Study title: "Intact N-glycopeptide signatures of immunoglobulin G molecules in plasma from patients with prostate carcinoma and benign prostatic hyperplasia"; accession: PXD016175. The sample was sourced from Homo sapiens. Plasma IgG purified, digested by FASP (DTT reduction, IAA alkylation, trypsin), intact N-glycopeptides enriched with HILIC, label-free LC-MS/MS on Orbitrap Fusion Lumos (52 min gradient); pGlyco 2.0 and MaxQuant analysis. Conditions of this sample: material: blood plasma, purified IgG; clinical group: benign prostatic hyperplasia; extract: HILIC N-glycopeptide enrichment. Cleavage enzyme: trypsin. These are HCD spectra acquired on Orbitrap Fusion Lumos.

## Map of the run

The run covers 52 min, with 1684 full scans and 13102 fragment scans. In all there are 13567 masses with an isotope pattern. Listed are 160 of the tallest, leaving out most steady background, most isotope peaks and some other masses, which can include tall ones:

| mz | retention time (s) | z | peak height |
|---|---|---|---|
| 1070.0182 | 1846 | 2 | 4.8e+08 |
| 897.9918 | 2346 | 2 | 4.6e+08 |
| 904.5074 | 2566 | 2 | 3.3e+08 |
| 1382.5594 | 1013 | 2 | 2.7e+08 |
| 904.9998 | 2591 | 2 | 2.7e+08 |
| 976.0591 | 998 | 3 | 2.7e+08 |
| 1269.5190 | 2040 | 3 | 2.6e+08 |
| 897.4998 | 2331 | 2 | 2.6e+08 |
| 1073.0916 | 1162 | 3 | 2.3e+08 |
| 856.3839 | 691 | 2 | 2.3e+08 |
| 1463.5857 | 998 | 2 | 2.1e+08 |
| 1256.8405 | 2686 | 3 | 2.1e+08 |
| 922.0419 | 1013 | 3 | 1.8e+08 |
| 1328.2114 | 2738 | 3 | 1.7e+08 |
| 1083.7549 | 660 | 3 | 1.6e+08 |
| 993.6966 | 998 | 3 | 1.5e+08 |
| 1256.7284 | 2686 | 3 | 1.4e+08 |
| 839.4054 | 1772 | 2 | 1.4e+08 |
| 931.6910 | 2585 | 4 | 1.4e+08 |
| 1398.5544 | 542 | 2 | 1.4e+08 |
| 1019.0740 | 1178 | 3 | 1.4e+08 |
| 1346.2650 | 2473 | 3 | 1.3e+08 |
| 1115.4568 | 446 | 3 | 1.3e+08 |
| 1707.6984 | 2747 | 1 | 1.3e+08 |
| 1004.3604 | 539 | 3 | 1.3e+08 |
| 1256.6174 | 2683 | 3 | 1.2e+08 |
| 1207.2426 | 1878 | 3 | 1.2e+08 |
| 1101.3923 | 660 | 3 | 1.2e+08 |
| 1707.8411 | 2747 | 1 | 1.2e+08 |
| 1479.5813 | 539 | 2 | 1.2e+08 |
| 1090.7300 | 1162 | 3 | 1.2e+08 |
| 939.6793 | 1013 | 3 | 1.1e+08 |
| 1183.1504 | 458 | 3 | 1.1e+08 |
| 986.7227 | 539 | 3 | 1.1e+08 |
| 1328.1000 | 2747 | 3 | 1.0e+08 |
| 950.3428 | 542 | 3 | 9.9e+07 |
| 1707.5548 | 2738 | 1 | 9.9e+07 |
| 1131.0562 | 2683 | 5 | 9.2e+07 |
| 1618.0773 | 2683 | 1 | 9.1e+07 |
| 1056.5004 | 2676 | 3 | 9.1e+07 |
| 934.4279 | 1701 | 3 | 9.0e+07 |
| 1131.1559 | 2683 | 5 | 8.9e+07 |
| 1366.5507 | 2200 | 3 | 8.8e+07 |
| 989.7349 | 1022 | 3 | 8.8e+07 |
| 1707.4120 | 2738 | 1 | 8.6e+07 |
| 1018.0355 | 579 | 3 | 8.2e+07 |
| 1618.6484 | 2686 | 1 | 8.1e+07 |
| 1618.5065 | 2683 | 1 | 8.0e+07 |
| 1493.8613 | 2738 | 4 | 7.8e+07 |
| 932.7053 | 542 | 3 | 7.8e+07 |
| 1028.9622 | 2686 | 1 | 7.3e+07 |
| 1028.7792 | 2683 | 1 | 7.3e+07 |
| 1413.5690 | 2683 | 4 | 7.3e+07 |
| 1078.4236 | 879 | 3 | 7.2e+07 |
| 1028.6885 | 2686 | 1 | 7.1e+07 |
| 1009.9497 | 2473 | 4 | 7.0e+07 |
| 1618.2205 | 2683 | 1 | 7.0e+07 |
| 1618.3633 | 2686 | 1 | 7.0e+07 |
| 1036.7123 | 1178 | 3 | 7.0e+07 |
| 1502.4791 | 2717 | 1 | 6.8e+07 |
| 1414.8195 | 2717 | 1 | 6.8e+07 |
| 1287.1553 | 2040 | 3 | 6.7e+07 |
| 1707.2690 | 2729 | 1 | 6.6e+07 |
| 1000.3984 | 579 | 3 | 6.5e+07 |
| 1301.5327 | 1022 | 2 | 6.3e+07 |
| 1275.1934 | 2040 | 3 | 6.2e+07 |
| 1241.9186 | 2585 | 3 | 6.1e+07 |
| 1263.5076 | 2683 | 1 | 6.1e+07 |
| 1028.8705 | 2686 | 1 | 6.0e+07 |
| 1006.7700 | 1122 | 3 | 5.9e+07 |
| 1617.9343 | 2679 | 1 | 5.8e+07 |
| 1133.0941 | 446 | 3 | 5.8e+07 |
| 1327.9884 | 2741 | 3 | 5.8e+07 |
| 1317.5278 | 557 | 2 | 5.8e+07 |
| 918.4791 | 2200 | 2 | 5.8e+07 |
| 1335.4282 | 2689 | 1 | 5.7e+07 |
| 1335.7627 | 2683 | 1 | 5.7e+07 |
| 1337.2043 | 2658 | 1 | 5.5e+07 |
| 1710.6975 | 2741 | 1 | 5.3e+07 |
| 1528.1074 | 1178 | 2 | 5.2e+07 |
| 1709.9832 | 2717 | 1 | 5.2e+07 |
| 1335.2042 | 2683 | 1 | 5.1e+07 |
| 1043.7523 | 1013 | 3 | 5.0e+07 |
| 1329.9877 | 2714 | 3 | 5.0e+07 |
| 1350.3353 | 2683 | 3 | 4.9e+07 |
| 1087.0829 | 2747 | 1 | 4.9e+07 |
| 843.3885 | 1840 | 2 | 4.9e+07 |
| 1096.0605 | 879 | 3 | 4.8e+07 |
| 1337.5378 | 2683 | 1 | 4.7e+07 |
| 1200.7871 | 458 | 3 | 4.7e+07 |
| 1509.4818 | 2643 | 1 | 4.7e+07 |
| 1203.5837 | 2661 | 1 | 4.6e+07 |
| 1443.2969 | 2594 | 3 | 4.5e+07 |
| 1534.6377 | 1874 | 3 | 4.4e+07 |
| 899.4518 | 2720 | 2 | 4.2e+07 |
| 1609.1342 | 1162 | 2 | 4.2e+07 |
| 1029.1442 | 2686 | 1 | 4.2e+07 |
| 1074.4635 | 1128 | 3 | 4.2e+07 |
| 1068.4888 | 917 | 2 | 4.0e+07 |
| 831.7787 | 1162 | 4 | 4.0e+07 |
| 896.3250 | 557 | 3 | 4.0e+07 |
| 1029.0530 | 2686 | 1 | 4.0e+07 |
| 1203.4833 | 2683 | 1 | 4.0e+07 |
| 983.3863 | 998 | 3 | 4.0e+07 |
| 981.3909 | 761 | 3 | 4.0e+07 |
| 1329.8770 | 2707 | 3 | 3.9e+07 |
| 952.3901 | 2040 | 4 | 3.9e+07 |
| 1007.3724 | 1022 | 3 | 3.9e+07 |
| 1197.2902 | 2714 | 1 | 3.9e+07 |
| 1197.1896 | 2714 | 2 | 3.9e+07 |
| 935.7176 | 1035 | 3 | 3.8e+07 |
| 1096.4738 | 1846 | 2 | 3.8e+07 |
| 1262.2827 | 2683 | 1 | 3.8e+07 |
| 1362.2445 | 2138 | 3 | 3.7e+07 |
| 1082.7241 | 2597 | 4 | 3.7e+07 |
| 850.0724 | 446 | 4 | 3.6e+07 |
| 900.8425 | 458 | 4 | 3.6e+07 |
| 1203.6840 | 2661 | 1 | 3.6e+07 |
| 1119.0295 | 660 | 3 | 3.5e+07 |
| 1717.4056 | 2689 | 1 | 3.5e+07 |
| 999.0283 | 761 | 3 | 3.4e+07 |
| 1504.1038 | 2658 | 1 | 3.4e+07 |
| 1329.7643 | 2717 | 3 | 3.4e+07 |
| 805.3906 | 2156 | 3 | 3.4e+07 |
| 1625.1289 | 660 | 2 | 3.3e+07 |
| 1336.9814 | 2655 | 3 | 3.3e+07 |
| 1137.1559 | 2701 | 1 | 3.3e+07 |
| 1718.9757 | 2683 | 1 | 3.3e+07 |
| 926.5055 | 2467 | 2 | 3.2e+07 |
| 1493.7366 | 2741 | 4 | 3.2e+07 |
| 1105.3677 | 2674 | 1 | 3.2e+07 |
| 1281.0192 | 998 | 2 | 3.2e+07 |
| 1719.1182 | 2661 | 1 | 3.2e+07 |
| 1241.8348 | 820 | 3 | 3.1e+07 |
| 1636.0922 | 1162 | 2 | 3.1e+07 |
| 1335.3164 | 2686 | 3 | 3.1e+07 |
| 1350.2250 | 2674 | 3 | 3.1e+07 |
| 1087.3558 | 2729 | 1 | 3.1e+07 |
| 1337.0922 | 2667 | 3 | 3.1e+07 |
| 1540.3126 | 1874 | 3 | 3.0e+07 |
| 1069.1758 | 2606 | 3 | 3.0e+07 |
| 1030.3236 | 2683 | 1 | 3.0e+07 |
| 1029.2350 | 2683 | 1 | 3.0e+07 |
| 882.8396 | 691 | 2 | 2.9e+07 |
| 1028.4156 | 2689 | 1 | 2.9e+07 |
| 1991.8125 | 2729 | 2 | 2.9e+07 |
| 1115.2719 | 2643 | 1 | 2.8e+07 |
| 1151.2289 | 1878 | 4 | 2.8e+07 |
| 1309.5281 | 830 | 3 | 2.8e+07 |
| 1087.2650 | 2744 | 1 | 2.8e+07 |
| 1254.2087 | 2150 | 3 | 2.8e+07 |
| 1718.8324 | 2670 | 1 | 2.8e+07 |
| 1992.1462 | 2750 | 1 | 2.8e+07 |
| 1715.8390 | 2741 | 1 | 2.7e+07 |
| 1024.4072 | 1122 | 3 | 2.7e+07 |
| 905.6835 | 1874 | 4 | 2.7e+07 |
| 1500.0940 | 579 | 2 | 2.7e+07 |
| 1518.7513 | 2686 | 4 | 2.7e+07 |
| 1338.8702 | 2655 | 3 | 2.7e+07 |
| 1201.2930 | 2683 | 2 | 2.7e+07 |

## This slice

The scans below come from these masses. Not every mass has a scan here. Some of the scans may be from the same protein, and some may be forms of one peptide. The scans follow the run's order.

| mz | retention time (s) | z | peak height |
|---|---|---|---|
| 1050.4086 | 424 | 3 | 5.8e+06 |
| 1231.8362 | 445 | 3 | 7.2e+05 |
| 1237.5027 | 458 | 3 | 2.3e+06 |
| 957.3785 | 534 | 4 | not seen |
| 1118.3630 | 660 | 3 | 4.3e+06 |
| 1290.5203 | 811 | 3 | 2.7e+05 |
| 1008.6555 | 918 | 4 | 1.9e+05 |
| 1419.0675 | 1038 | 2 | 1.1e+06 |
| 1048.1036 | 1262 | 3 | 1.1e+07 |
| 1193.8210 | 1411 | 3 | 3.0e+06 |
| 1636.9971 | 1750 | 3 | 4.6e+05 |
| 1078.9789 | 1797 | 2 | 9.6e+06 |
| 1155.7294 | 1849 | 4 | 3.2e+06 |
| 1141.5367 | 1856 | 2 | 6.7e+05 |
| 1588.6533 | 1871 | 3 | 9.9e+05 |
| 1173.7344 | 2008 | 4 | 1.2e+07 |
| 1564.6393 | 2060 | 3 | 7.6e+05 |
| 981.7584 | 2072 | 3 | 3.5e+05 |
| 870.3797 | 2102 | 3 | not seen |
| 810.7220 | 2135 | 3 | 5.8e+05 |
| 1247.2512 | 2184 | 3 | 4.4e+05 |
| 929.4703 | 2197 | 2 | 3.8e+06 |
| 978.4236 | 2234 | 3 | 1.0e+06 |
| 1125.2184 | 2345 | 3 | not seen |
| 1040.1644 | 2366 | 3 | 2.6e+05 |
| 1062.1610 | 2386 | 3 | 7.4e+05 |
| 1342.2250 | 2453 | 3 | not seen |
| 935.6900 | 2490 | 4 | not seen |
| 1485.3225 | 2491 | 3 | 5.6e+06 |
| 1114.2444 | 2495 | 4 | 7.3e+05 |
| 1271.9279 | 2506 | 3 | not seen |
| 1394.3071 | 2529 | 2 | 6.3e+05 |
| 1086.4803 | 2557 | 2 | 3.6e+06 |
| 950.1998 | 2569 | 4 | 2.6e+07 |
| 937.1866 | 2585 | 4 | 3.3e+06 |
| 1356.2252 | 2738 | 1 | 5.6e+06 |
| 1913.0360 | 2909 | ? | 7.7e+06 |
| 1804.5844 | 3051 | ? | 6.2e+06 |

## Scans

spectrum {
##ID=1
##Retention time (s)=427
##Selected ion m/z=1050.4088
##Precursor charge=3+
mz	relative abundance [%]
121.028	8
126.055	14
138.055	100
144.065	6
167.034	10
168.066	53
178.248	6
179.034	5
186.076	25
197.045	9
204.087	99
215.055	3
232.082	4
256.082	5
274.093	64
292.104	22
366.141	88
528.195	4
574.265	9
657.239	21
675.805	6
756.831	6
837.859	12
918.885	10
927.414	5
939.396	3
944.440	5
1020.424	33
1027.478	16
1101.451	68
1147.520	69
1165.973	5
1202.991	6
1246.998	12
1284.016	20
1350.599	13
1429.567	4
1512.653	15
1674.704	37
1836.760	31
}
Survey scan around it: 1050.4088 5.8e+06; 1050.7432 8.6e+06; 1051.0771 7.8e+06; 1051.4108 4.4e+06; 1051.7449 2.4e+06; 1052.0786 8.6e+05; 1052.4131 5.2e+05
Explained peaks: no ion series assigned
Peptide: no reliable match

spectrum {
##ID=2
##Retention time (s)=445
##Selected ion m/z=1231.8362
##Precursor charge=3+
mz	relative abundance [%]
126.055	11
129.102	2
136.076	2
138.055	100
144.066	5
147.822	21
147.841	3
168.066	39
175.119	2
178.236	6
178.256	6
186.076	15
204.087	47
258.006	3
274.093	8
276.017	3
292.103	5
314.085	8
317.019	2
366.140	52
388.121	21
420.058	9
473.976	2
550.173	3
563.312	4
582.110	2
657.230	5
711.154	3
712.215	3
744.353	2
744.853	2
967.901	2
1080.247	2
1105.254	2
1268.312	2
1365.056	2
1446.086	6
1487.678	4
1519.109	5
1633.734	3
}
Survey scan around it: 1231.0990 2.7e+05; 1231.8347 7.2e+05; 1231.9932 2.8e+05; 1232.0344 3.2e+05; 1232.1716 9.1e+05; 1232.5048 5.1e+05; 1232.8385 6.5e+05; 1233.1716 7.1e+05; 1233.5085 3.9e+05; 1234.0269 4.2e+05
Explained peaks: 136.076 [imm(Y)], 138.055 [oxonium HexNAc fragment], 144.066 [oxonium HexNAc fragment], 168.066 [oxonium HexNAc-2H2O], 175.119 [y1], 186.076 [oxonium HexNAc-H2O], 204.087 [oxonium HexNAc], 274.093 [oxonium NeuAc-H2O], 292.103 [oxonium NeuAc], 366.140 [oxonium HexHexNAc], 563.312 [y5], 657.230 [oxonium HexHexNAcNeuAc], 744.353 [Y1^2], 744.853 [Y1^2 iso1], 1487.678 [Y1], 1633.734 [Y1+Fuc]
Peptide: YKNNSDISSTR carrying about 2409 Da of N-glycan of unsettled composition (0.90)
Protein: Immunoglobulin heavy constant mu (IGHM, P01871)

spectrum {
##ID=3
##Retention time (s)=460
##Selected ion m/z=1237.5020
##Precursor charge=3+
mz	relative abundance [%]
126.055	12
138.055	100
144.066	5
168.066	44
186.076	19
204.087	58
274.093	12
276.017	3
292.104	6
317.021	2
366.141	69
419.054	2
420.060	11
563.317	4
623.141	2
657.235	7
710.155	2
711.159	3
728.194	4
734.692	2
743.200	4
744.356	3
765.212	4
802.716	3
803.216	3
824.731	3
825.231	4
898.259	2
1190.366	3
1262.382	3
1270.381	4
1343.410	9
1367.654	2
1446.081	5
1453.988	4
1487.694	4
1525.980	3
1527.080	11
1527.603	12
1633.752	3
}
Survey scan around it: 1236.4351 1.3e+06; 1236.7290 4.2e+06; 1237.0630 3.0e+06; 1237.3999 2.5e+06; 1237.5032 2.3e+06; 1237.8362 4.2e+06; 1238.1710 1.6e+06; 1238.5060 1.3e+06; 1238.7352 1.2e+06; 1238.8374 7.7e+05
Explained peaks: no ion series assigned
Peptide: unknown

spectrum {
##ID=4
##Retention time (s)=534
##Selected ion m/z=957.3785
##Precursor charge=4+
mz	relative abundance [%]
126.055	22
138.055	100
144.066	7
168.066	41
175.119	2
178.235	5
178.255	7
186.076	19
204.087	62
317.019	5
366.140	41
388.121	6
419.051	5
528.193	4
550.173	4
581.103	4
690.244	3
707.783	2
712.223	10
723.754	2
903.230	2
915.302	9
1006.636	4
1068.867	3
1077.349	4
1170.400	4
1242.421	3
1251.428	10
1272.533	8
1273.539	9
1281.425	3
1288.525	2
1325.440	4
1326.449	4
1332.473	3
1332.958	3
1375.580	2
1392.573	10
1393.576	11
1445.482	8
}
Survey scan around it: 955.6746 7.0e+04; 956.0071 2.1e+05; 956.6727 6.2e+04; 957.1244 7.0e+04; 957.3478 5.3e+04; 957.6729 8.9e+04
Explained peaks: no ion series assigned
Peptide: no confident match

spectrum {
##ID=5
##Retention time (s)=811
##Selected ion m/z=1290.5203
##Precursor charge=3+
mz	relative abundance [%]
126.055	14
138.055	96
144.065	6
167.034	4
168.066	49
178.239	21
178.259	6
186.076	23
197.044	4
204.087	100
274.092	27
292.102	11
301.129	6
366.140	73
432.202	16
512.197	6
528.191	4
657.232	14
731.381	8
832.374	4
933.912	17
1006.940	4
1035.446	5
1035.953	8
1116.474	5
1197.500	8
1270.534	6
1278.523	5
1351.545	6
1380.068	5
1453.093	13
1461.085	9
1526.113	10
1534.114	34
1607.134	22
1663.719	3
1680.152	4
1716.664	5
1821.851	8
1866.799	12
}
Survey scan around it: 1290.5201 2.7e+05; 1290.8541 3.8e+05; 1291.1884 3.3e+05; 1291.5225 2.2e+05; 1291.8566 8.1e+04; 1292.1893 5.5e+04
Explained peaks: 138.055 [oxonium HexNAc fragment], 144.065 [oxonium HexNAc fragment], 168.066 [oxonium HexNAc-2H2O], 186.076 [oxonium HexNAc-H2O], 204.087 [oxonium HexNAc], 274.092 [oxonium NeuAc-H2O], 292.102 [oxonium NeuAc], 301.129 [b2], 366.140 [oxonium HexHexNAc], 432.202 [y3], 512.197 [oxonium HexHexNAcFuc], 528.191 [oxonium Hex2HexNAc], 657.232 [oxonium HexHexNAcNeuAc], 731.381 [y6], 832.374 [Y0^2], 933.912 [Y1^2], 1006.940 [Y1+Fuc^2], 1035.446 [Y2^2], 1035.953 [Y2^2 iso1], 1116.474 [b10-NH3], 1197.500 [Y4^2], 1278.523 [Y5^2], 1663.719 [Y0], 1866.799 [Y1]
Peptide: HYTNSSQDVTVPC(+57.02)R carrying about 2206 Da of N-glycan of unsettled composition (0.90)
Protein: Immunoglobulin alpha-2 heavy chain (P0DOX2) (or a close relative)

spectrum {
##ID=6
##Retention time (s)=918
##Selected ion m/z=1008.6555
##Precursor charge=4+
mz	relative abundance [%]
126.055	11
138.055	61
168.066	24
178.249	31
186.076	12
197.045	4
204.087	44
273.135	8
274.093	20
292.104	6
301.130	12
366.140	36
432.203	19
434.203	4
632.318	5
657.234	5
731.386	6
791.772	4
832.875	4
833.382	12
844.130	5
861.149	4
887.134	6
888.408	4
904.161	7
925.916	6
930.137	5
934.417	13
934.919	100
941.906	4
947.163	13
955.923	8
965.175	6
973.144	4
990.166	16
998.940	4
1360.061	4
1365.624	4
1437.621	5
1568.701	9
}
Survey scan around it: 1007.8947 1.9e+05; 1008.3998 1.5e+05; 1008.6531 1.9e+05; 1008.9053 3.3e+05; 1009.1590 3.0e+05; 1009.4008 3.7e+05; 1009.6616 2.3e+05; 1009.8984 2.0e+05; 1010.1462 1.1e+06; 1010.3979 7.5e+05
Explained peaks: no ion series assigned
Peptide: unknown

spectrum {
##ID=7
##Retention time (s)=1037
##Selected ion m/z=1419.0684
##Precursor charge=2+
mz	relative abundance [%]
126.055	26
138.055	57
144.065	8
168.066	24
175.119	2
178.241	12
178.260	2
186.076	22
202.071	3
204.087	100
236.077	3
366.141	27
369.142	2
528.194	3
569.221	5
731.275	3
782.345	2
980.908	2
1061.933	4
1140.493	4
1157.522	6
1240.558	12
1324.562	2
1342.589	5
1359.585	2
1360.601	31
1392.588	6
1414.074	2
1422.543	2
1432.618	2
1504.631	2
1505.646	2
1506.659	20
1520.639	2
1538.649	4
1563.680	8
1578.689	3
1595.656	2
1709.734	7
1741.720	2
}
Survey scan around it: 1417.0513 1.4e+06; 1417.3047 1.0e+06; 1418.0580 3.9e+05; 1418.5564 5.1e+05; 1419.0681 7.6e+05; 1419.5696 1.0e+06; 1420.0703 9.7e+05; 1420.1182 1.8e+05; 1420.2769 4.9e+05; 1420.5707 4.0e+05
Explained peaks: no ion series assigned
Peptide: unidentified

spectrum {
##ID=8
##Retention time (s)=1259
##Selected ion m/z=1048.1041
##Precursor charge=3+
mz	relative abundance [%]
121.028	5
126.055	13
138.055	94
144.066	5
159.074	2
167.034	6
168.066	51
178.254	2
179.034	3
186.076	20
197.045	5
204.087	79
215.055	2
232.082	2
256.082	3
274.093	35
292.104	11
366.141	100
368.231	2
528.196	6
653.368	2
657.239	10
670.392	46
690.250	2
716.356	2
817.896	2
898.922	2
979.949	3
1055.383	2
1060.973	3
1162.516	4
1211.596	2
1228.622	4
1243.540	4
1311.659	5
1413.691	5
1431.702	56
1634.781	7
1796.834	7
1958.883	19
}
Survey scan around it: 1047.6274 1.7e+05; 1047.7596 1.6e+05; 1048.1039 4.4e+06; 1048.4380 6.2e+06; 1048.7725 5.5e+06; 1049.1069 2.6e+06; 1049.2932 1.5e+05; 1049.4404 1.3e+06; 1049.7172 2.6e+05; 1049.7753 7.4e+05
Explained peaks: no ion series assigned
Peptide: not identified

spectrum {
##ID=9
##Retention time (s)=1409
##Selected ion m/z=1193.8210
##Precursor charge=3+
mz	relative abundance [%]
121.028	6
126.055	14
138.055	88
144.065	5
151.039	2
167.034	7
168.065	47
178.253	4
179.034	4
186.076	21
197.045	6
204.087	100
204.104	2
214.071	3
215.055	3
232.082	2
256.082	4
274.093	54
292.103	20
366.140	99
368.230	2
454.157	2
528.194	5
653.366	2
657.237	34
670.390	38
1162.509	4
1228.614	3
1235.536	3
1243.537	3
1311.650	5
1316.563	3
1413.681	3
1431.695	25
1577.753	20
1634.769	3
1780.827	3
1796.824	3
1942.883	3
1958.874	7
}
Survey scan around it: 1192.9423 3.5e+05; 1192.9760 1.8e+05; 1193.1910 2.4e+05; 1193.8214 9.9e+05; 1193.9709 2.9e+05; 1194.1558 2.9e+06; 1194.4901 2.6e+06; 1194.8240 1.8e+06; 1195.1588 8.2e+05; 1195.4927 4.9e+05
Explained peaks: no ion series assigned
Peptide: none found

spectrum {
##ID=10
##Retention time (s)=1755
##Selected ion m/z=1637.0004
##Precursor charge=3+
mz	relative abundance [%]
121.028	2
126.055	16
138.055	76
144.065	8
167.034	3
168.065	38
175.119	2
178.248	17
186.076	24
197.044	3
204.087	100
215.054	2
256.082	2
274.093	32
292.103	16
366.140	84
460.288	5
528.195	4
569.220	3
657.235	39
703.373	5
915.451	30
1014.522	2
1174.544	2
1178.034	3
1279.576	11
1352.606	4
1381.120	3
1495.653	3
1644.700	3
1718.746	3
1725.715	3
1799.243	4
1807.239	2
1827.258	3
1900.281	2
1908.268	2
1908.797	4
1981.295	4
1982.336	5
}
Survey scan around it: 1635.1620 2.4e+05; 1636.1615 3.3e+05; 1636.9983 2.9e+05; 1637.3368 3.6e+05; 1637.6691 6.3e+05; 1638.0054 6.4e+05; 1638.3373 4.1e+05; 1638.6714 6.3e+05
Explained peaks: 138.055 [oxonium HexNAc fragment], 144.065 [oxonium HexNAc fragment], 168.065 [oxonium HexNAc-2H2O], 175.119 [y1], 186.076 [oxonium HexNAc-H2O], 204.087 [oxonium HexNAc], 274.093 [oxonium NeuAc-H2O], 292.103 [oxonium NeuAc], 366.140 [oxonium HexHexNAc], 460.288 [y4], 528.195 [oxonium Hex2HexNAc], 657.235 [oxonium HexHexNAcNeuAc], 703.373 [y6], 915.451 [y8], 1014.522 [y9], 1174.544 [y10], 1178.034 [Y0^2], 1279.576 [Y1^2], 1352.606 [Y1+Fuc^2], 1381.120 [Y2^2], 1495.653 [y13]
Peptide: GLTFQQN(+2553.91)ASSM(+15.99)C(+57.02)VPDQDTAIR (0.90)
Protein: Immunoglobulin heavy constant mu (IGHM, P01871) (or a close relative)

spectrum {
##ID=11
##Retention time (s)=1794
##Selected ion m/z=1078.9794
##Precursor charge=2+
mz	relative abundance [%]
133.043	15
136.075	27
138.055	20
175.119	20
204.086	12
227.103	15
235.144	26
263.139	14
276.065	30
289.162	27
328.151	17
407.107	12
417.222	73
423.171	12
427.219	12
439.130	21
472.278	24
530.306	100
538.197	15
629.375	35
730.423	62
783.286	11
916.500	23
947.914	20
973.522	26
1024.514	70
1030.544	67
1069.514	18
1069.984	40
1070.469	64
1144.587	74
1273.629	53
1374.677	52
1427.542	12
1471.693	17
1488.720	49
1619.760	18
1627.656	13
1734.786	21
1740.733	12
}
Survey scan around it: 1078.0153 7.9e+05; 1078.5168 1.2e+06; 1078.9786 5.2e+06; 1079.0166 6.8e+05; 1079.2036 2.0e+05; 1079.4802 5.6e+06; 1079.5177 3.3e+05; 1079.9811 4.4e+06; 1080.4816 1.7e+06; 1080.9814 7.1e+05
Explained peaks: 133.043 [imm(C(cam))], 136.075 [imm(Y)], 175.119 [y1], 235.144 [a2], 263.139 [b2], 276.065 [C(+57.02)D internal], 289.162 [y2], 407.107 [C(+57.02)DM internal], 417.222 [y3], 423.171 [b3], 439.130 [YC(+57.02)D internal], 530.306 [y4], 538.197 [b4], 629.375 [y5], 730.423 [y6], 783.286 [b6], 916.500 [y7], 947.914 [y16^2], 973.522 [y8], 1030.544 [y9], 1069.984 [precursor-H2O^2], 1070.469 [precursor-NH3^2], 1144.587 [y10], 1273.629 [y11], 1374.677 [y12], 1427.542 [b12], 1471.693 [y13-NH3], 1488.720 [y13], 1619.760 [y14], 1627.656 [b14], 1734.786 [y15], 1740.733 [b15]
Peptide: VYC(+57.02)DMNTENGGWTVIQNR (0.99)
Protein: Fibrinogen beta chain (FGB, P02675)

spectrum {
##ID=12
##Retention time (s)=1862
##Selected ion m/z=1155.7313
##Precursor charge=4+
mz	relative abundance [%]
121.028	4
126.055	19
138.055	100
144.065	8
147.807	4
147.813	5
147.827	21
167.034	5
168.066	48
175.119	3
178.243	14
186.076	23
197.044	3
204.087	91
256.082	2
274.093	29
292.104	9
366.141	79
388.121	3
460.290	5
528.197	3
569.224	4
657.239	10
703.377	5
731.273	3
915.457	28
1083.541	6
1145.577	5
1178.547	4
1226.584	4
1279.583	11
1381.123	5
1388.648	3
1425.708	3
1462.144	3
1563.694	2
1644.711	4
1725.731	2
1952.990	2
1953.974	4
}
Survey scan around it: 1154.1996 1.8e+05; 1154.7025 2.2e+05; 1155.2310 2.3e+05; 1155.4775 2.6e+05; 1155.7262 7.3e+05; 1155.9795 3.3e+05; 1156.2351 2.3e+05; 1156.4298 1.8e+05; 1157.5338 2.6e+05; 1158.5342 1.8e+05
Explained peaks: 138.055 [oxonium HexNAc fragment], 144.065 [oxonium HexNAc fragment], 168.066 [oxonium HexNAc-2H2O], 175.119 [y1], 186.076 [oxonium HexNAc-H2O], 204.087 [oxonium HexNAc], 274.093 [oxonium NeuAc-H2O], 292.104 [oxonium NeuAc], 366.141 [oxonium HexHexNAc], 460.290 [y4], 528.197 [oxonium Hex2HexNAc], 657.239 [oxonium HexHexNAcNeuAc], 703.377 [y6], 915.457 [y8], 1279.583 [Y1^2], 1381.123 [Y2^2], 1462.144 [Y3^2]
Peptide: GLTFQQN(+2262.81)ASSM(+15.99)C(+57.02)VPDQDTAIR at M+2 (0.90)
Protein: Immunoglobulin heavy constant mu (IGHM, P01871) (or a close relative)

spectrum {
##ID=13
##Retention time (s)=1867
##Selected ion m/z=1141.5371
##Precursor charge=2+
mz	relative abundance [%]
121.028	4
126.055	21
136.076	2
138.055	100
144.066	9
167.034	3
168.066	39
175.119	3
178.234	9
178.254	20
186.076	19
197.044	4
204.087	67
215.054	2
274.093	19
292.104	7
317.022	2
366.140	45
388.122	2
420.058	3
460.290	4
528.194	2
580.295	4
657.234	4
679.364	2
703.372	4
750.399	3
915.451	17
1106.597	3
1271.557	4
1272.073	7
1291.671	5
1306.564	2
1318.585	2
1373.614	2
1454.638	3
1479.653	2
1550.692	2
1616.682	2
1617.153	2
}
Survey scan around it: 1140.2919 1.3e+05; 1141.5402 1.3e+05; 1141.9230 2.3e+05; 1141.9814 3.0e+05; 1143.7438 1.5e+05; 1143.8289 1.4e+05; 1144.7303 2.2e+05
Explained peaks: 175.119 [y1], 460.290 [y4], 703.372 [y6], 915.451 [y8], 1479.653 [y13], 1550.692 [y14]
Peptide: LTFQQNASSMC(+57.02)VPDQDTAIR (0.80)
Protein: Immunoglobulin heavy constant mu (IGHM, P01871) (or a close relative), if the peptide is right

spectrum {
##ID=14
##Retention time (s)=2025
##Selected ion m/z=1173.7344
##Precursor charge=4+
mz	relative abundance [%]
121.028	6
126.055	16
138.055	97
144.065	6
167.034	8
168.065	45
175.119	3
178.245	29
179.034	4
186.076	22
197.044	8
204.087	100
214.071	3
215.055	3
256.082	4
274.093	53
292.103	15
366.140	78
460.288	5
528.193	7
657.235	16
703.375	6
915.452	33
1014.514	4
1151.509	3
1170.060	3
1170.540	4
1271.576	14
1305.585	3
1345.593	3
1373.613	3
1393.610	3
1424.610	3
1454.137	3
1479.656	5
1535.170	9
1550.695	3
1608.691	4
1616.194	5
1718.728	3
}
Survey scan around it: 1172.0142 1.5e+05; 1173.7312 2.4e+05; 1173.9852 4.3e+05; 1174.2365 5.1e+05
Explained peaks: 138.055 [oxonium HexNAc fragment], 144.065 [oxonium HexNAc fragment], 168.065 [oxonium HexNAc-2H2O], 175.119 [y1], 186.076 [oxonium HexNAc-H2O], 204.087 [oxonium HexNAc], 274.093 [oxonium NeuAc-H2O], 292.103 [oxonium NeuAc], 366.140 [oxonium HexHexNAc], 460.288 [y4], 528.193 [oxonium Hex2HexNAc], 657.235 [oxonium HexHexNAcNeuAc], 703.375 [y6], 915.452 [y8], 1014.514 [y9], 1271.576 [Y1^2], 1305.585 [y11], 1454.137 [Y3^2], 1479.656 [y13], 1535.170 [Y4^2], 1550.695 [y14], 1616.194 [Y5^2]
Peptide: GLTFQQN(+2350.83)ASSMC(+57.02)VPDQDTAIR at M+2 (0.90)
Protein: Immunoglobulin heavy constant mu (IGHM, P01871) (or a close relative)

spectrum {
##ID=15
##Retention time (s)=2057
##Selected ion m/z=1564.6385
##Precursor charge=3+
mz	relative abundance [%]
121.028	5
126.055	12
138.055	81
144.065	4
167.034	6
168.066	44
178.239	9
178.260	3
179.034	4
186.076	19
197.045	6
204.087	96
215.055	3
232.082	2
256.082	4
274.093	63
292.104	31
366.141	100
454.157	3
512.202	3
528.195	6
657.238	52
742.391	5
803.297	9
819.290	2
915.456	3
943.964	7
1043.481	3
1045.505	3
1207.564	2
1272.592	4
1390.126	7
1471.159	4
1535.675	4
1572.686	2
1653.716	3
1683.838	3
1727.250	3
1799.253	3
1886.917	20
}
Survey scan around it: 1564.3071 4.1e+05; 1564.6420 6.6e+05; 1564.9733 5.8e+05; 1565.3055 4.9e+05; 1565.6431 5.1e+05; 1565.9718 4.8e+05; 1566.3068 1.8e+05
Explained peaks: 138.055 [oxonium HexNAc fragment], 144.065 [oxonium HexNAc fragment], 168.066 [oxonium HexNAc-2H2O], 186.076 [oxonium HexNAc-H2O], 204.087 [oxonium HexNAc], 274.093 [oxonium NeuAc-H2O], 292.104 [oxonium NeuAc], 366.141 [oxonium HexHexNAc], 512.202 [oxonium HexHexNAcFuc], 528.195 [oxonium Hex2HexNAc], 657.238 [oxonium HexHexNAcNeuAc], 742.391 [y5], 943.964 [Y1^2], 1043.481 [y8], 1045.505 [Y2^2], 1207.564 [Y4^2], 1272.592 [y10], 1683.838 [Y0], 1886.917 [Y1]
Peptide: LAN(+3007.06)LTQGEDQYYLR at M+1 (0.90)
Protein: Clusterin (CLU, P10909)

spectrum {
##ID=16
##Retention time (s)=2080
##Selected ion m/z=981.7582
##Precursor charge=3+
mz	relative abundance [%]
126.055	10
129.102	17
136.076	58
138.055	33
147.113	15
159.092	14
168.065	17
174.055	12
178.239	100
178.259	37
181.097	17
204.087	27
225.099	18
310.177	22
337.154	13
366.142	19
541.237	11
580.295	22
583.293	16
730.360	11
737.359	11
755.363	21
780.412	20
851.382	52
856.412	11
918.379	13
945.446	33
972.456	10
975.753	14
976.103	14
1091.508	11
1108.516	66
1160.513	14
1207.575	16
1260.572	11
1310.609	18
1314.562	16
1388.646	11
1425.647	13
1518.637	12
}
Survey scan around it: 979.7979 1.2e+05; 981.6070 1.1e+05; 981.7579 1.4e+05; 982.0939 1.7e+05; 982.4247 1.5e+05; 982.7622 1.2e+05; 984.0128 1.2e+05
Explained peaks: 129.102 [y1-H2O], 136.076 [imm(Y)], 147.113 [y1], 159.092 [imm(W)], 225.099 [b2], 310.177 [y2], 541.237 [b5], 583.293 [y4], 730.360 [y5], 737.359 [b7-H2O], 755.363 [b7], 856.412 [b8], 918.379 [b16^2], 945.446 [y7], 975.753 [precursor-H2O^3], 1108.516 [y8], 1207.575 [y9], 1425.647 [y10], 1518.637 [b14]
Peptide: SHSTQTLTC(+57.02)NSDGEW(+31.99)VYNTFC(+57.02)IYK (0.90)
Protein: C4b-binding protein alpha chain (C4BPA, P04003)

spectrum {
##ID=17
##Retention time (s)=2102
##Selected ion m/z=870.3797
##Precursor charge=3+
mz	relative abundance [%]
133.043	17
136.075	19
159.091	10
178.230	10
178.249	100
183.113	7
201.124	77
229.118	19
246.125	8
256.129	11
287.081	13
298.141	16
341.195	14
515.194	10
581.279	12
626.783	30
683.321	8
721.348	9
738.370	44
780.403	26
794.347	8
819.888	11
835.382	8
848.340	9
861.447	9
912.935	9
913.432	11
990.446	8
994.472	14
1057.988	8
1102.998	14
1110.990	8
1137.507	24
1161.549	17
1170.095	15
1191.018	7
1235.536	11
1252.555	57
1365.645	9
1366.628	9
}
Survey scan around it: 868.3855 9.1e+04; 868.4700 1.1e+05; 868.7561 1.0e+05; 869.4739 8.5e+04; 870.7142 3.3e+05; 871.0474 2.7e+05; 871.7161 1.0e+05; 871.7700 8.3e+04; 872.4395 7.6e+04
Explained peaks: no ion series assigned
Peptide: no confident match

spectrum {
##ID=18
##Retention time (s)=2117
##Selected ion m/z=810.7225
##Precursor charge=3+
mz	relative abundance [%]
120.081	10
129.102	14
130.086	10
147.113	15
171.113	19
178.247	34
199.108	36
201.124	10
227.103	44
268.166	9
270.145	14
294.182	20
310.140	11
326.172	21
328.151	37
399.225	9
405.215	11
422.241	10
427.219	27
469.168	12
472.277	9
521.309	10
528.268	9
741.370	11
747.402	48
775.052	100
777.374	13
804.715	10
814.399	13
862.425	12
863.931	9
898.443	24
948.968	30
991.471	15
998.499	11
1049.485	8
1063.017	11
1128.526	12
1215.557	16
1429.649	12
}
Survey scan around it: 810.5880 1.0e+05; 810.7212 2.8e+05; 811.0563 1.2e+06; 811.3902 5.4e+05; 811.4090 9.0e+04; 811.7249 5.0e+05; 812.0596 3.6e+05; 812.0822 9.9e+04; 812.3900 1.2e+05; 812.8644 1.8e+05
Explained peaks: no ion series assigned
Peptide: unknown

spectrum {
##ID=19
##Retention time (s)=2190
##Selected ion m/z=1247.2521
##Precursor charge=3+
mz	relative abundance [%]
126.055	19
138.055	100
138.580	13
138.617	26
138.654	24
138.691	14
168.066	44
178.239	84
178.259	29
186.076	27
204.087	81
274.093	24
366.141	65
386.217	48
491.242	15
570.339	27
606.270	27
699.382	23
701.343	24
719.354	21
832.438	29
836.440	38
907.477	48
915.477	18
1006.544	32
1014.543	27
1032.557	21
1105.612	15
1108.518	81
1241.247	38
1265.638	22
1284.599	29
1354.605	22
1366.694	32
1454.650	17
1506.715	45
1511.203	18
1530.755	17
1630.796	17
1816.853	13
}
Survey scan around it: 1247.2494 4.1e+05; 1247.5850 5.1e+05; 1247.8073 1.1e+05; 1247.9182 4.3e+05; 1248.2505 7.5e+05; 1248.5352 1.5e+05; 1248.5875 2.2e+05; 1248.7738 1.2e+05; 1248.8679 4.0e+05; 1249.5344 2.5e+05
Explained peaks: 386.217 [y3], 570.339 [y5], 606.270 [b5], 699.382 [y6], 701.343 [b6-H2O], 719.354 [b6], 832.438 [b7], 836.440 [y7], 907.477 [y8], 915.477 [b8-H2O], 1006.544 [y9], 1014.543 [b9-H2O], 1032.557 [b9], 1105.612 [y10], 1108.518 [y19-H2O^2], 1241.247 [precursor-H2O^3], 1265.638 [y11], 1354.605 [y23^2], 1366.694 [y12], 1454.650 [y25^2], 1506.715 [b13], 1511.203 [y26^2], 1630.796 [y14], 1816.853 [y16]
Peptide: YFAHSILTVSEEEW(+15.99)NTGETYTC(+57.02)VVAHEALPNR (0.70)
Protein: Immunoglobulin heavy constant mu (IGHM, P01871), if the peptide is right

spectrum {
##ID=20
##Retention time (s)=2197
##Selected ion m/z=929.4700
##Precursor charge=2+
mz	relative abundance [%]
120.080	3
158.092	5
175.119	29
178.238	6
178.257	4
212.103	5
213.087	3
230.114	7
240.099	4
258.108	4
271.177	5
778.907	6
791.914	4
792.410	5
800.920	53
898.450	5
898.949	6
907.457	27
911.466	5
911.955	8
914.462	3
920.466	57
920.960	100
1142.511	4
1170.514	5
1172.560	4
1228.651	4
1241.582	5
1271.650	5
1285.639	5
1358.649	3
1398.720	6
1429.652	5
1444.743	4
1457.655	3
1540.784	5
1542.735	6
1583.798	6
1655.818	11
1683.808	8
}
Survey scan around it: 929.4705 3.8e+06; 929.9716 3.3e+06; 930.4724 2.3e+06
Explained peaks: no ion series assigned
Peptide: no reliable match

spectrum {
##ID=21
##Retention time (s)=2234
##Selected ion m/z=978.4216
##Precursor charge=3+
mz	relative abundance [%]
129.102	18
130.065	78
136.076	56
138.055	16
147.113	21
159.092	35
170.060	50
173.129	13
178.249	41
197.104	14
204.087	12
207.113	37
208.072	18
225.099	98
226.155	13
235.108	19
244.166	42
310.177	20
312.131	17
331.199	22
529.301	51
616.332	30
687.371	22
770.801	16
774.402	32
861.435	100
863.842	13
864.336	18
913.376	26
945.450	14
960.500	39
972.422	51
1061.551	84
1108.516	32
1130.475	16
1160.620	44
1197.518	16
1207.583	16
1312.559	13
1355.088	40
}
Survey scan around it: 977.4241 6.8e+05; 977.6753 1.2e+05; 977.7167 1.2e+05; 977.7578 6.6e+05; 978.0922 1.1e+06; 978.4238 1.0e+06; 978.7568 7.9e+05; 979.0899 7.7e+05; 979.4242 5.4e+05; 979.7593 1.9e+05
Explained peaks: 129.102 [y1-H2O], 136.076 [imm(Y)], 147.113 [y1], 159.092 [imm(W)], 197.104 [a2], 225.099 [b2], 310.177 [y2], 312.131 [b3], 770.801 [b14^2], 863.842 [b15^2], 913.376 [b16^2], 945.450 [y7], 972.422 [precursor-H2O^3], 1108.516 [y8], 1207.583 [y9], 1355.088 [y22^2]
Peptide: SHSTQTLTC(+57.02)NSDGEWVYNTFC(+57.02)IYK with a sodium ion in place of a proton (+21.982 Da); the site is not settled (0.40)
Protein: C4b-binding protein alpha chain (C4BPA, P04003), if the peptide is right

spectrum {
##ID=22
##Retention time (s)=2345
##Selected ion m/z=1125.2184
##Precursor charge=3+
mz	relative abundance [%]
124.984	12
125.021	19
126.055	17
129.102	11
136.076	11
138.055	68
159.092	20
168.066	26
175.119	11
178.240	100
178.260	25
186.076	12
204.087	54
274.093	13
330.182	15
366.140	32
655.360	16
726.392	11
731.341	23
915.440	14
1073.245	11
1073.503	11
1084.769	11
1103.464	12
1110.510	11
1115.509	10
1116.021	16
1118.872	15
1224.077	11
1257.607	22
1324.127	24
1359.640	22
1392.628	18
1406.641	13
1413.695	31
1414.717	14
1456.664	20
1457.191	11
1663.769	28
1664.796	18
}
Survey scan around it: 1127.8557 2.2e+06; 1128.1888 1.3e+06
Explained peaks: 129.102 [y1-H2O], 159.092 [imm(W)], 330.182 [b3-H2O], 655.360 [b6], 726.392 [b7], 731.341 [y6], 915.440 [y8], 1118.872 [precursor-H2O^3], 1224.077 [y21^2], 1257.607 [y10], 1324.127 [y23^2], 1359.640 [y24^2], 1413.695 [y12], 1456.664 [y26^2]
Peptide: FSLLGHASISC(+57.02)TVENETIGVWRPSPPTC(+57.02)EK at M+1 (0.90)
Protein: C4b-binding protein alpha chain (C4BPA, P04003)

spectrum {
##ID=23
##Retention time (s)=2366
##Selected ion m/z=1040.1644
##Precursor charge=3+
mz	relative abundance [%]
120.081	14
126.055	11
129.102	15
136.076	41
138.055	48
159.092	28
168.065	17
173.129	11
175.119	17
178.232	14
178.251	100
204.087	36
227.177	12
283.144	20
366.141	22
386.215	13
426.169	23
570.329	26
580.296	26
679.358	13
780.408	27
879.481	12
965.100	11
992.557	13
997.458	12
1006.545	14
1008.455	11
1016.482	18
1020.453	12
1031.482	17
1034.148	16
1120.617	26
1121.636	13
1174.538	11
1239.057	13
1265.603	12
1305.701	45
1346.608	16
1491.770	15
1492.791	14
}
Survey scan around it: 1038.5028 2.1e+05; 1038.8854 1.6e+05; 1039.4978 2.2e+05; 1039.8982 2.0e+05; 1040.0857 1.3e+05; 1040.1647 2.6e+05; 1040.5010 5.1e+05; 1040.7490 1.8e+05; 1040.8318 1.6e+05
Explained peaks: 136.076 [imm(Y)], 159.092 [imm(W)], 175.119 [y1], 227.177 [b2], 386.215 [y3], 1006.545 [y9], 1016.482 [y18^2], 1346.608 [y23^2]
Peptide: ILTVSEEEWNTGETYTC(+57.02)VVAHEALPNR (0.90)
Protein: Immunoglobulin heavy constant mu (IGHM, P01871)

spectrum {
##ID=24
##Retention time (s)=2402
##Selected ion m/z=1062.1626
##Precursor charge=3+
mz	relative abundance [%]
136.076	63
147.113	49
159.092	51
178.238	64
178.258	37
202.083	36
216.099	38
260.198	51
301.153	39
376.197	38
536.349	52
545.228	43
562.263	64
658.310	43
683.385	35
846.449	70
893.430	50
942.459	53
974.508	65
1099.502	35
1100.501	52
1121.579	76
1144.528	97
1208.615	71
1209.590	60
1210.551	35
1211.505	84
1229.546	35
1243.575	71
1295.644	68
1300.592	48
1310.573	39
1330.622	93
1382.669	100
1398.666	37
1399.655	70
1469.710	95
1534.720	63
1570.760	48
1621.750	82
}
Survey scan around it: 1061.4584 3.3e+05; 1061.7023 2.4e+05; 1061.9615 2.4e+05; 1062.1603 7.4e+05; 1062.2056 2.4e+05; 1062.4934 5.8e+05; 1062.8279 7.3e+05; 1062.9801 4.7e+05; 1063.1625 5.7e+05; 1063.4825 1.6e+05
Explained peaks: 136.076 [imm(Y)], 147.113 [y1], 202.083 [b2], 216.099 [SQ internal], 260.198 [y2], 301.153 [b3], 536.349 [y4], 545.228 [b5], 658.310 [b6], 683.385 [y5], 846.449 [y6], 893.430 [y15^2], 974.508 [y7], 1100.501 [b10], 1121.579 [y8], 1208.615 [y9], 1229.546 [b11], 1295.644 [y10], 1382.669 [y11], 1399.655 [b13], 1469.710 [y12], 1570.760 [y13]
Peptide: NSVDELNN(+0.98)NVEAVSQTSSSSFQYM(+15.99)YLLK (0.40) or NSVDELNNN(+0.98)VEAVSQTSSSSFQYM(+15.99)YLLK (0.25) or NSVDELN(+0.98)NNVEAVSQTSSSSFQYM(+15.99)YLLK (0.20) or NSVDELNNNVEAVSQTSSSSFQYM(+15.99)YLLK at M+1 (0.05)
Protein: Fibrinogen beta chain (FGB, P02675)

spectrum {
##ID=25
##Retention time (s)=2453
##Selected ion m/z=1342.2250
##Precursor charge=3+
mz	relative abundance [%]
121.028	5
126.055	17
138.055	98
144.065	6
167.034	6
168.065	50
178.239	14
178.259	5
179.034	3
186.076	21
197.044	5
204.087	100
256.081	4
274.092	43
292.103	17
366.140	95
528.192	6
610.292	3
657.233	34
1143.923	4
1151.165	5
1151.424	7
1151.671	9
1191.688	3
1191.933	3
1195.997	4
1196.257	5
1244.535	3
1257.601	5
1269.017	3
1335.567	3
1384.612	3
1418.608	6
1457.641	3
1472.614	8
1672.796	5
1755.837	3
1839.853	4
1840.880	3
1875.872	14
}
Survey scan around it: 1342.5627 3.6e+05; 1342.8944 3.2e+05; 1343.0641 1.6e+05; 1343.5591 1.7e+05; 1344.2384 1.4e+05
Explained peaks: no ion series assigned
Peptide: unassigned

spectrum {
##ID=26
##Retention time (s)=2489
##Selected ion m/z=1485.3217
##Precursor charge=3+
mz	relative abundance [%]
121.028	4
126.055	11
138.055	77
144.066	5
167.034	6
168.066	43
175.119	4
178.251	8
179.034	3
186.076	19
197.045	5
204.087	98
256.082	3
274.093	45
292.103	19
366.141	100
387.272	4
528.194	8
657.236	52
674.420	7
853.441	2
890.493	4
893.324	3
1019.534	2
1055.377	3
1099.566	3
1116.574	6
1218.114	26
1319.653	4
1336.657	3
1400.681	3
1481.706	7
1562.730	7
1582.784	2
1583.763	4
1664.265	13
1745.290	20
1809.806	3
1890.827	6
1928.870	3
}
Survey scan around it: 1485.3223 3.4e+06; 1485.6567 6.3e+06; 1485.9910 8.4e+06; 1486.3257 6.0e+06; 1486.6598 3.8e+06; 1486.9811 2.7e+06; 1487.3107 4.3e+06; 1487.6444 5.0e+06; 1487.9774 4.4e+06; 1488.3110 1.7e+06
Explained peaks: 138.055 [oxonium HexNAc fragment], 144.066 [oxonium HexNAc fragment], 168.066 [oxonium HexNAc-2H2O], 175.119 [y1], 186.076 [oxonium HexNAc-H2O], 204.087 [oxonium HexNAc], 274.093 [oxonium NeuAc-H2O], 292.103 [oxonium NeuAc], 366.141 [oxonium HexHexNAc], 387.272 [y3], 528.194 [oxonium Hex2HexNAc], 657.236 [oxonium HexHexNAcNeuAc], 674.420 [y6], 853.441 [b8], 890.493 [y8], 1019.534 [y9], 1099.566 [b10], 1218.114 [Y1^2], 1319.653 [Y2^2], 1400.681 [Y3^2], 1481.706 [Y4^2], 1562.730 [Y5^2]
Peptide: LDAPTNLQFVNETDSTVLVR with an N-glycan of about 2222 Da, composition not settled (0.90)
Protein: Fibronectin (FN1, P02751)

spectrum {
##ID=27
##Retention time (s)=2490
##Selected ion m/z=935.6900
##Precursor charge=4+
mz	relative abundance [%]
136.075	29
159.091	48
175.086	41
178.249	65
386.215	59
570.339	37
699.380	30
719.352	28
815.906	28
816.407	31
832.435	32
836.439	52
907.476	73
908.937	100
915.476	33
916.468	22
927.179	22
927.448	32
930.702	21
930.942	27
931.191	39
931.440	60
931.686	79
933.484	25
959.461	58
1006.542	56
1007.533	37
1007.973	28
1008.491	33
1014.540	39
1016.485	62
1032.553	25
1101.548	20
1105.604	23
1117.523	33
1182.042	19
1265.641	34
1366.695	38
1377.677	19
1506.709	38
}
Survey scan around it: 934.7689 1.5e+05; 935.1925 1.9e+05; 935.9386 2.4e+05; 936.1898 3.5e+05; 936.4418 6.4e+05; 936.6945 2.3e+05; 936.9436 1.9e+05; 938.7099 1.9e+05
Compared with scan 23, the neutral mass is about 621.26 Da heavier. Recurring here: scan 23's y3, y9 and y18^2.
Explained peaks: 136.075 [imm(Y)], 159.091 [imm(W)], 386.215 [y3], 570.339 [y5], 699.380 [y6], 719.352 [b6], 815.906 [y14^2], 816.407 [y14^2 iso1], 832.435 [b7], 836.439 [y7], 907.476 [y8], 908.937 [y16^2], 915.476 [b8-H2O], 931.191 [precursor-H2O^4], 931.440 [precursor-NH3^4], 931.686 [precursor-NH3^4 iso1], 933.484 [b8], 959.461 [y17^2], 1006.542 [y9], 1007.973 [y18-NH3^2], 1014.540 [b9-H2O], 1016.485 [y18^2], 1032.553 [b9], 1105.604 [y10], 1117.523 [y19^2], 1182.042 [y20^2], 1265.641 [y11], 1366.695 [y12], 1377.677 [b12], 1506.709 [b13]
Peptide: YFAHSILTVSEEEW(+15.99)NTGETYTC(+57.02)VVAHEALPNR (0.90)
Protein: Immunoglobulin heavy constant mu (IGHM, P01871)

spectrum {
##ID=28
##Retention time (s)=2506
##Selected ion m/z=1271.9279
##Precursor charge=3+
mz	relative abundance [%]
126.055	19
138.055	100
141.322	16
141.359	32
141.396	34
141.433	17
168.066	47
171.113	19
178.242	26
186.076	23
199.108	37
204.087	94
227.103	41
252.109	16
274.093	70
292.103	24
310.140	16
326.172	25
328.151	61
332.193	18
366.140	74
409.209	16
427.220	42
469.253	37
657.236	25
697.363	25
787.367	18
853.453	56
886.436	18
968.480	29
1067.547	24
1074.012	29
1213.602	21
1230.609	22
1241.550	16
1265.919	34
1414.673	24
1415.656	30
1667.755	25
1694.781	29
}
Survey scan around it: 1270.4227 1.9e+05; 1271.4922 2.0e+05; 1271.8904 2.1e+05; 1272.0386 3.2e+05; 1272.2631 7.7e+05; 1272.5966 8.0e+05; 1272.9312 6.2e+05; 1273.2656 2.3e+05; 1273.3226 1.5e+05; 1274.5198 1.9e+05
Explained peaks: 171.113 [a2], 199.108 [b2], 227.103 [PE internal], 252.109 [HN internal], 310.140 [b3-H2O], 326.172 [PEV internal], 328.151 [b3], 332.193 [y3], 409.209 [b4-H2O], 427.220 [b4], 469.253 [y4], 697.363 [y6], 787.367 [b7], 853.453 [y8], 886.436 [b8], 968.480 [y9], 1067.547 [y10], 1074.012 [y18^2], 1230.609 [y11], 1265.919 [precursor-H2O^3], 1414.673 [y12-H2O], 1415.656 [y12-NH3], 1667.755 [b15]
Peptide: TPEVTC(+57.02)VVVDVSHEDPEVQFNW(+15.99)YVDGVEVHNAK (0.30) or TPEVTC(+57.02)VVVDVSHEDP(+15.99)EVQFNWYVDGVEVHNAK (0.05)
The site of the modification is ambiguous.
Protein: Immunoglobulin heavy constant gamma 2 (IGHG2, P01859), if the peptide is right

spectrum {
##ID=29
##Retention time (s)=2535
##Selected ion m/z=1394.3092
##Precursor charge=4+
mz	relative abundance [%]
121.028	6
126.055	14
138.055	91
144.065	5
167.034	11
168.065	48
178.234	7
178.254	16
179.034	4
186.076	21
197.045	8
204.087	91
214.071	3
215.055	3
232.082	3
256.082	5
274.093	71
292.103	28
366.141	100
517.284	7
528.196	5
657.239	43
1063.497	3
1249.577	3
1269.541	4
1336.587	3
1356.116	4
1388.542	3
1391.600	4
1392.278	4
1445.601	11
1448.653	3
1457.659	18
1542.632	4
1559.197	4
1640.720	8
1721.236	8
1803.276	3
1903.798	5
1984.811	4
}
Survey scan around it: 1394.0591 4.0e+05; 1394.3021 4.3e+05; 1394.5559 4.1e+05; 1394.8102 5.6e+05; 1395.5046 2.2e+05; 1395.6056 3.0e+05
Explained peaks: no ion series assigned
Peptide: unassigned

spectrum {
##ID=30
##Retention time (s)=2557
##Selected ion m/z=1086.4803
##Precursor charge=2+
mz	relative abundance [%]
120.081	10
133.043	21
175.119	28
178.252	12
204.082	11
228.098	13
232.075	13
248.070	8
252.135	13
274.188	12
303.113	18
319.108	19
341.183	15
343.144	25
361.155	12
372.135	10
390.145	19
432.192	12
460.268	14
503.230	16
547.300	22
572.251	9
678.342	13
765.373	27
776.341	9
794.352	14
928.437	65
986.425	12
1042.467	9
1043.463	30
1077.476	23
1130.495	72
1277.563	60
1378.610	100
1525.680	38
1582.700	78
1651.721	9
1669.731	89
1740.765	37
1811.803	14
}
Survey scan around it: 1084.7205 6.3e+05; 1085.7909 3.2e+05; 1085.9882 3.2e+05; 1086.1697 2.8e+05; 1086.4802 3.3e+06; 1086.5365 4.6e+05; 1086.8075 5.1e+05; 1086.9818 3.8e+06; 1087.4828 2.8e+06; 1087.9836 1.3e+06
Explained peaks: 120.081 [imm(F)], 133.043 [imm(C(cam))], 175.119 [y1], 274.188 [y2], 343.144 [b3-H2O], 361.155 [b3], 460.268 [y3], 547.300 [y4], 765.373 [y6], 928.437 [y7], 986.425 [y17^2], 1043.463 [y8], 1077.476 [precursor-H2O^2], 1811.803 [y16]
Peptide: LSC(+57.02)TASGFTFGDYAM(+15.99)SWVR (0.75) or LSC(+57.02)ATSGFTFGDYAM(+15.99)SWVR (0.25)
The order of two neighbouring residues is in doubt.
Protein: Immunoglobulin heavy variable 3-49 (IGHV3-49, A0A0A0MS15), if the peptide is right

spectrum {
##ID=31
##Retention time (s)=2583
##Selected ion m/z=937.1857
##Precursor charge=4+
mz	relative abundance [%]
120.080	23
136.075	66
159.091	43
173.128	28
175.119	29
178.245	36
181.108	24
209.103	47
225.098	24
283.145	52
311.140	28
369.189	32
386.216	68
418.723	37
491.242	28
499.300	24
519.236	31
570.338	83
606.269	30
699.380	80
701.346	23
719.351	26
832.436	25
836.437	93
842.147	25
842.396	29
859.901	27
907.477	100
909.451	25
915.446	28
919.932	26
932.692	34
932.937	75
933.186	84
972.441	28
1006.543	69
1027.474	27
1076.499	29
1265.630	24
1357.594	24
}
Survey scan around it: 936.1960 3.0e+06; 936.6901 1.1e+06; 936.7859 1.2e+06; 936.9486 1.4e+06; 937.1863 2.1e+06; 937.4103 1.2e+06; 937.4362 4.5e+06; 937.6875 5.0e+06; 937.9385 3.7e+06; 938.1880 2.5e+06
Explained peaks: no ion series assigned
Peptide: no peptide assigned

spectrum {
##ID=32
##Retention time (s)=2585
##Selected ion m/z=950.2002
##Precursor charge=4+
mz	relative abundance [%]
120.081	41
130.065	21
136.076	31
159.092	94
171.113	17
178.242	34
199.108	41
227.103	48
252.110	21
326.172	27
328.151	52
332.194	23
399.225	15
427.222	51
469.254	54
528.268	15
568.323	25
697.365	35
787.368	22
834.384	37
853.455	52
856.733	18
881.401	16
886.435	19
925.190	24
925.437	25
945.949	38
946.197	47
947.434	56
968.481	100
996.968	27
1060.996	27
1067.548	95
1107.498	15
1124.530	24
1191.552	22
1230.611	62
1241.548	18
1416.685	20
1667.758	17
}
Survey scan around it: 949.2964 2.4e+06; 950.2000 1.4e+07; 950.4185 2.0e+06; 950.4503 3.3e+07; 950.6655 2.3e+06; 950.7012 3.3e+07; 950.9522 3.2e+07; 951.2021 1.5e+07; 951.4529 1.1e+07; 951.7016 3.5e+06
Explained peaks: 120.081 [imm(F)], 136.076 [imm(Y)], 159.092 [imm(W)], 171.113 [a2], 199.108 [b2], 227.103 [PE internal], 252.110 [HN internal], 326.172 [PEV internal], 328.151 [b3], 332.194 [y3], 399.225 [a4], 427.222 [b4], 469.254 [y4], 528.268 [b5], 568.323 [y5], 697.365 [y6], 787.368 [b7], 834.384 [b15^2], 853.455 [y8], 886.435 [b8], 945.949 [precursor-NH3^4], 946.197 [precursor-NH3^4 iso1], 947.434 [b17^2], 968.481 [y9], 996.968 [b18^2], 1060.996 [b19^2], 1067.548 [y10], 1124.530 [y29^3], 1191.552 [b21^2], 1230.611 [y11], 1416.685 [y12], 1667.758 [b15]
Peptide: TPEVTC(+57.02)VVVDVSHEDPEVQFNWYVDGVEVHNAK (0.99)
Protein: Immunoglobulin heavy constant gamma 2 (IGHG2, P01859)

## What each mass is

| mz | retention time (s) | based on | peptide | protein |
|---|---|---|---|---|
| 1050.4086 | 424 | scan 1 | unlabelled | - |
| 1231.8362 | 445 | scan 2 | YKNNSDISSTR with an N-glycan of about 2409 Da, composition not settled | IGHM |
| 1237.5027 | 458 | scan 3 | unlabelled | - |
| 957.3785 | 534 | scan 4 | unlabelled | - |
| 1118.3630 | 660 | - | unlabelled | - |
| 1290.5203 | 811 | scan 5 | HYTNSSQDVTVPC(+57.02)R carrying about 2206 Da of N-glycan of unsettled composition | Immunoglobulin alpha-2 heavy chain (P0DOX2) (or a close relative) |
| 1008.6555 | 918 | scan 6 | unlabelled | - |
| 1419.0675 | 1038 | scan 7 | unlabelled | - |
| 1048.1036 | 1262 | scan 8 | unlabelled | - |
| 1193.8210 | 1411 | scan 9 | unlabelled | - |
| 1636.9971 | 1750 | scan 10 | GLTFQQN(+2553.91)ASSM(+15.99)C(+57.02)VPDQDTAIR | IGHM (or a close relative) |
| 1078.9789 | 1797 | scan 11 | VYC(+57.02)DMNTENGGWTVIQNR | FGB |
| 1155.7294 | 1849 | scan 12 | GLTFQQN(+2262.81)ASSM(+15.99)C(+57.02)VPDQDTAIR at M+2 | IGHM (or a close relative) |
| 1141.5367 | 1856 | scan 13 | LTFQQNASSMC(+57.02)VPDQDTAIR (uncertain) | IGHM (or a close relative), if the peptide is right |
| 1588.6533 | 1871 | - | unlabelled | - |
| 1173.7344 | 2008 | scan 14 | GLTFQQN(+2350.83)ASSMC(+57.02)VPDQDTAIR at M+2 | IGHM (or a close relative) |
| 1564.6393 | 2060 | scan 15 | LAN(+3007.06)LTQGEDQYYLR at M+1 | CLU |
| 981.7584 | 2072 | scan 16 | SHSTQTLTC(+57.02)NSDGEW(+31.99)VYNTFC(+57.02)IYK | C4BPA |
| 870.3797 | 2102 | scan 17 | unlabelled | - |
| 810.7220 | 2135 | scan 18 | unlabelled | - |
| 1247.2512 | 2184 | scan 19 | YFAHSILTVSEEEW(+15.99)NTGETYTC(+57.02)VVAHEALPNR (uncertain) | IGHM, if the peptide is right |
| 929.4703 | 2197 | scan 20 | unlabelled | - |
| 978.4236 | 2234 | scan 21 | SHSTQTLTC(+57.02)NSDGEWVYNTFC(+57.02)IYK with a sodium ion in place of a proton (+21.982 Da) (unlocalised) (only a guess) | C4BPA, if the peptide is right |
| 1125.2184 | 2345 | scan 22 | FSLLGHASISC(+57.02)TVENETIGVWRPSPPTC(+57.02)EK at M+1 | C4BPA |
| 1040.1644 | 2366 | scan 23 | ILTVSEEEWNTGETYTC(+57.02)VVAHEALPNR | IGHM |
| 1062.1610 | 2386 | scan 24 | NSVDELNN(+0.98)NVEAVSQTSSSSFQYM(+15.99)YLLK (modification uncertain) | FGB |
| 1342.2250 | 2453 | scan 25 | unlabelled | - |
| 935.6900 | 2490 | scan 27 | YFAHSILTVSEEEW(+15.99)NTGETYTC(+57.02)VVAHEALPNR | IGHM |
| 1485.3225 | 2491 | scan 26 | LDAPTNLQFVNETDSTVLVR plus an N-glycan near 2222 Da; its composition is open | FN1 |
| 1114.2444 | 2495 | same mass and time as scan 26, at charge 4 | LDAPTNLQFVNETDSTVLVR carrying about 2222 Da of N-glycan of unsettled composition | FN1 |
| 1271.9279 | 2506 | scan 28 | TPEVTC(+57.02)VVVDVSHEDPEVQFNW(+15.99)YVDGVEVHNAK (only a guess) | IGHG2, if the peptide is right |
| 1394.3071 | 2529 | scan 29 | unlabelled | - |
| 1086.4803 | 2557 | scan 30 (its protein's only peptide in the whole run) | LSC(+57.02)TASGFTFGDYAM(+15.99)SWVR (uncertain) | IGHV3-49, if the peptide is right (rests on one peptide) |
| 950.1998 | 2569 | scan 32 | TPEVTC(+57.02)VVVDVSHEDPEVQFNWYVDGVEVHNAK | IGHG2 |
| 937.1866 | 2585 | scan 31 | unlabelled | - |
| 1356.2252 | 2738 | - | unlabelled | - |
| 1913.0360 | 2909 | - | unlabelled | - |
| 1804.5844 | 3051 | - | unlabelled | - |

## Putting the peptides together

- Scans 2, 10, 12, 14, 23 and 27: 4 peptides of Immunoglobulin heavy constant mu (IGHM, P01871). These scans cover residues 44-54, 203-223 and 392-423 of its 474 residues. 1 of the peptides could also come from a close relative. Scans 13 and 19 may belong here too.
- Scans 11 and 24: 2 peptides of Fibrinogen beta chain (FGB, P02675). These scans cover residues 125-152 and 268-285 of its 491 residues.
- Scans 16 and 22: 2 peptides of C4b-binding protein alpha chain (C4BPA, P04003). These scans cover residues 88-111 and 207-236 of its 597 residues. Scan 21 may belong here too.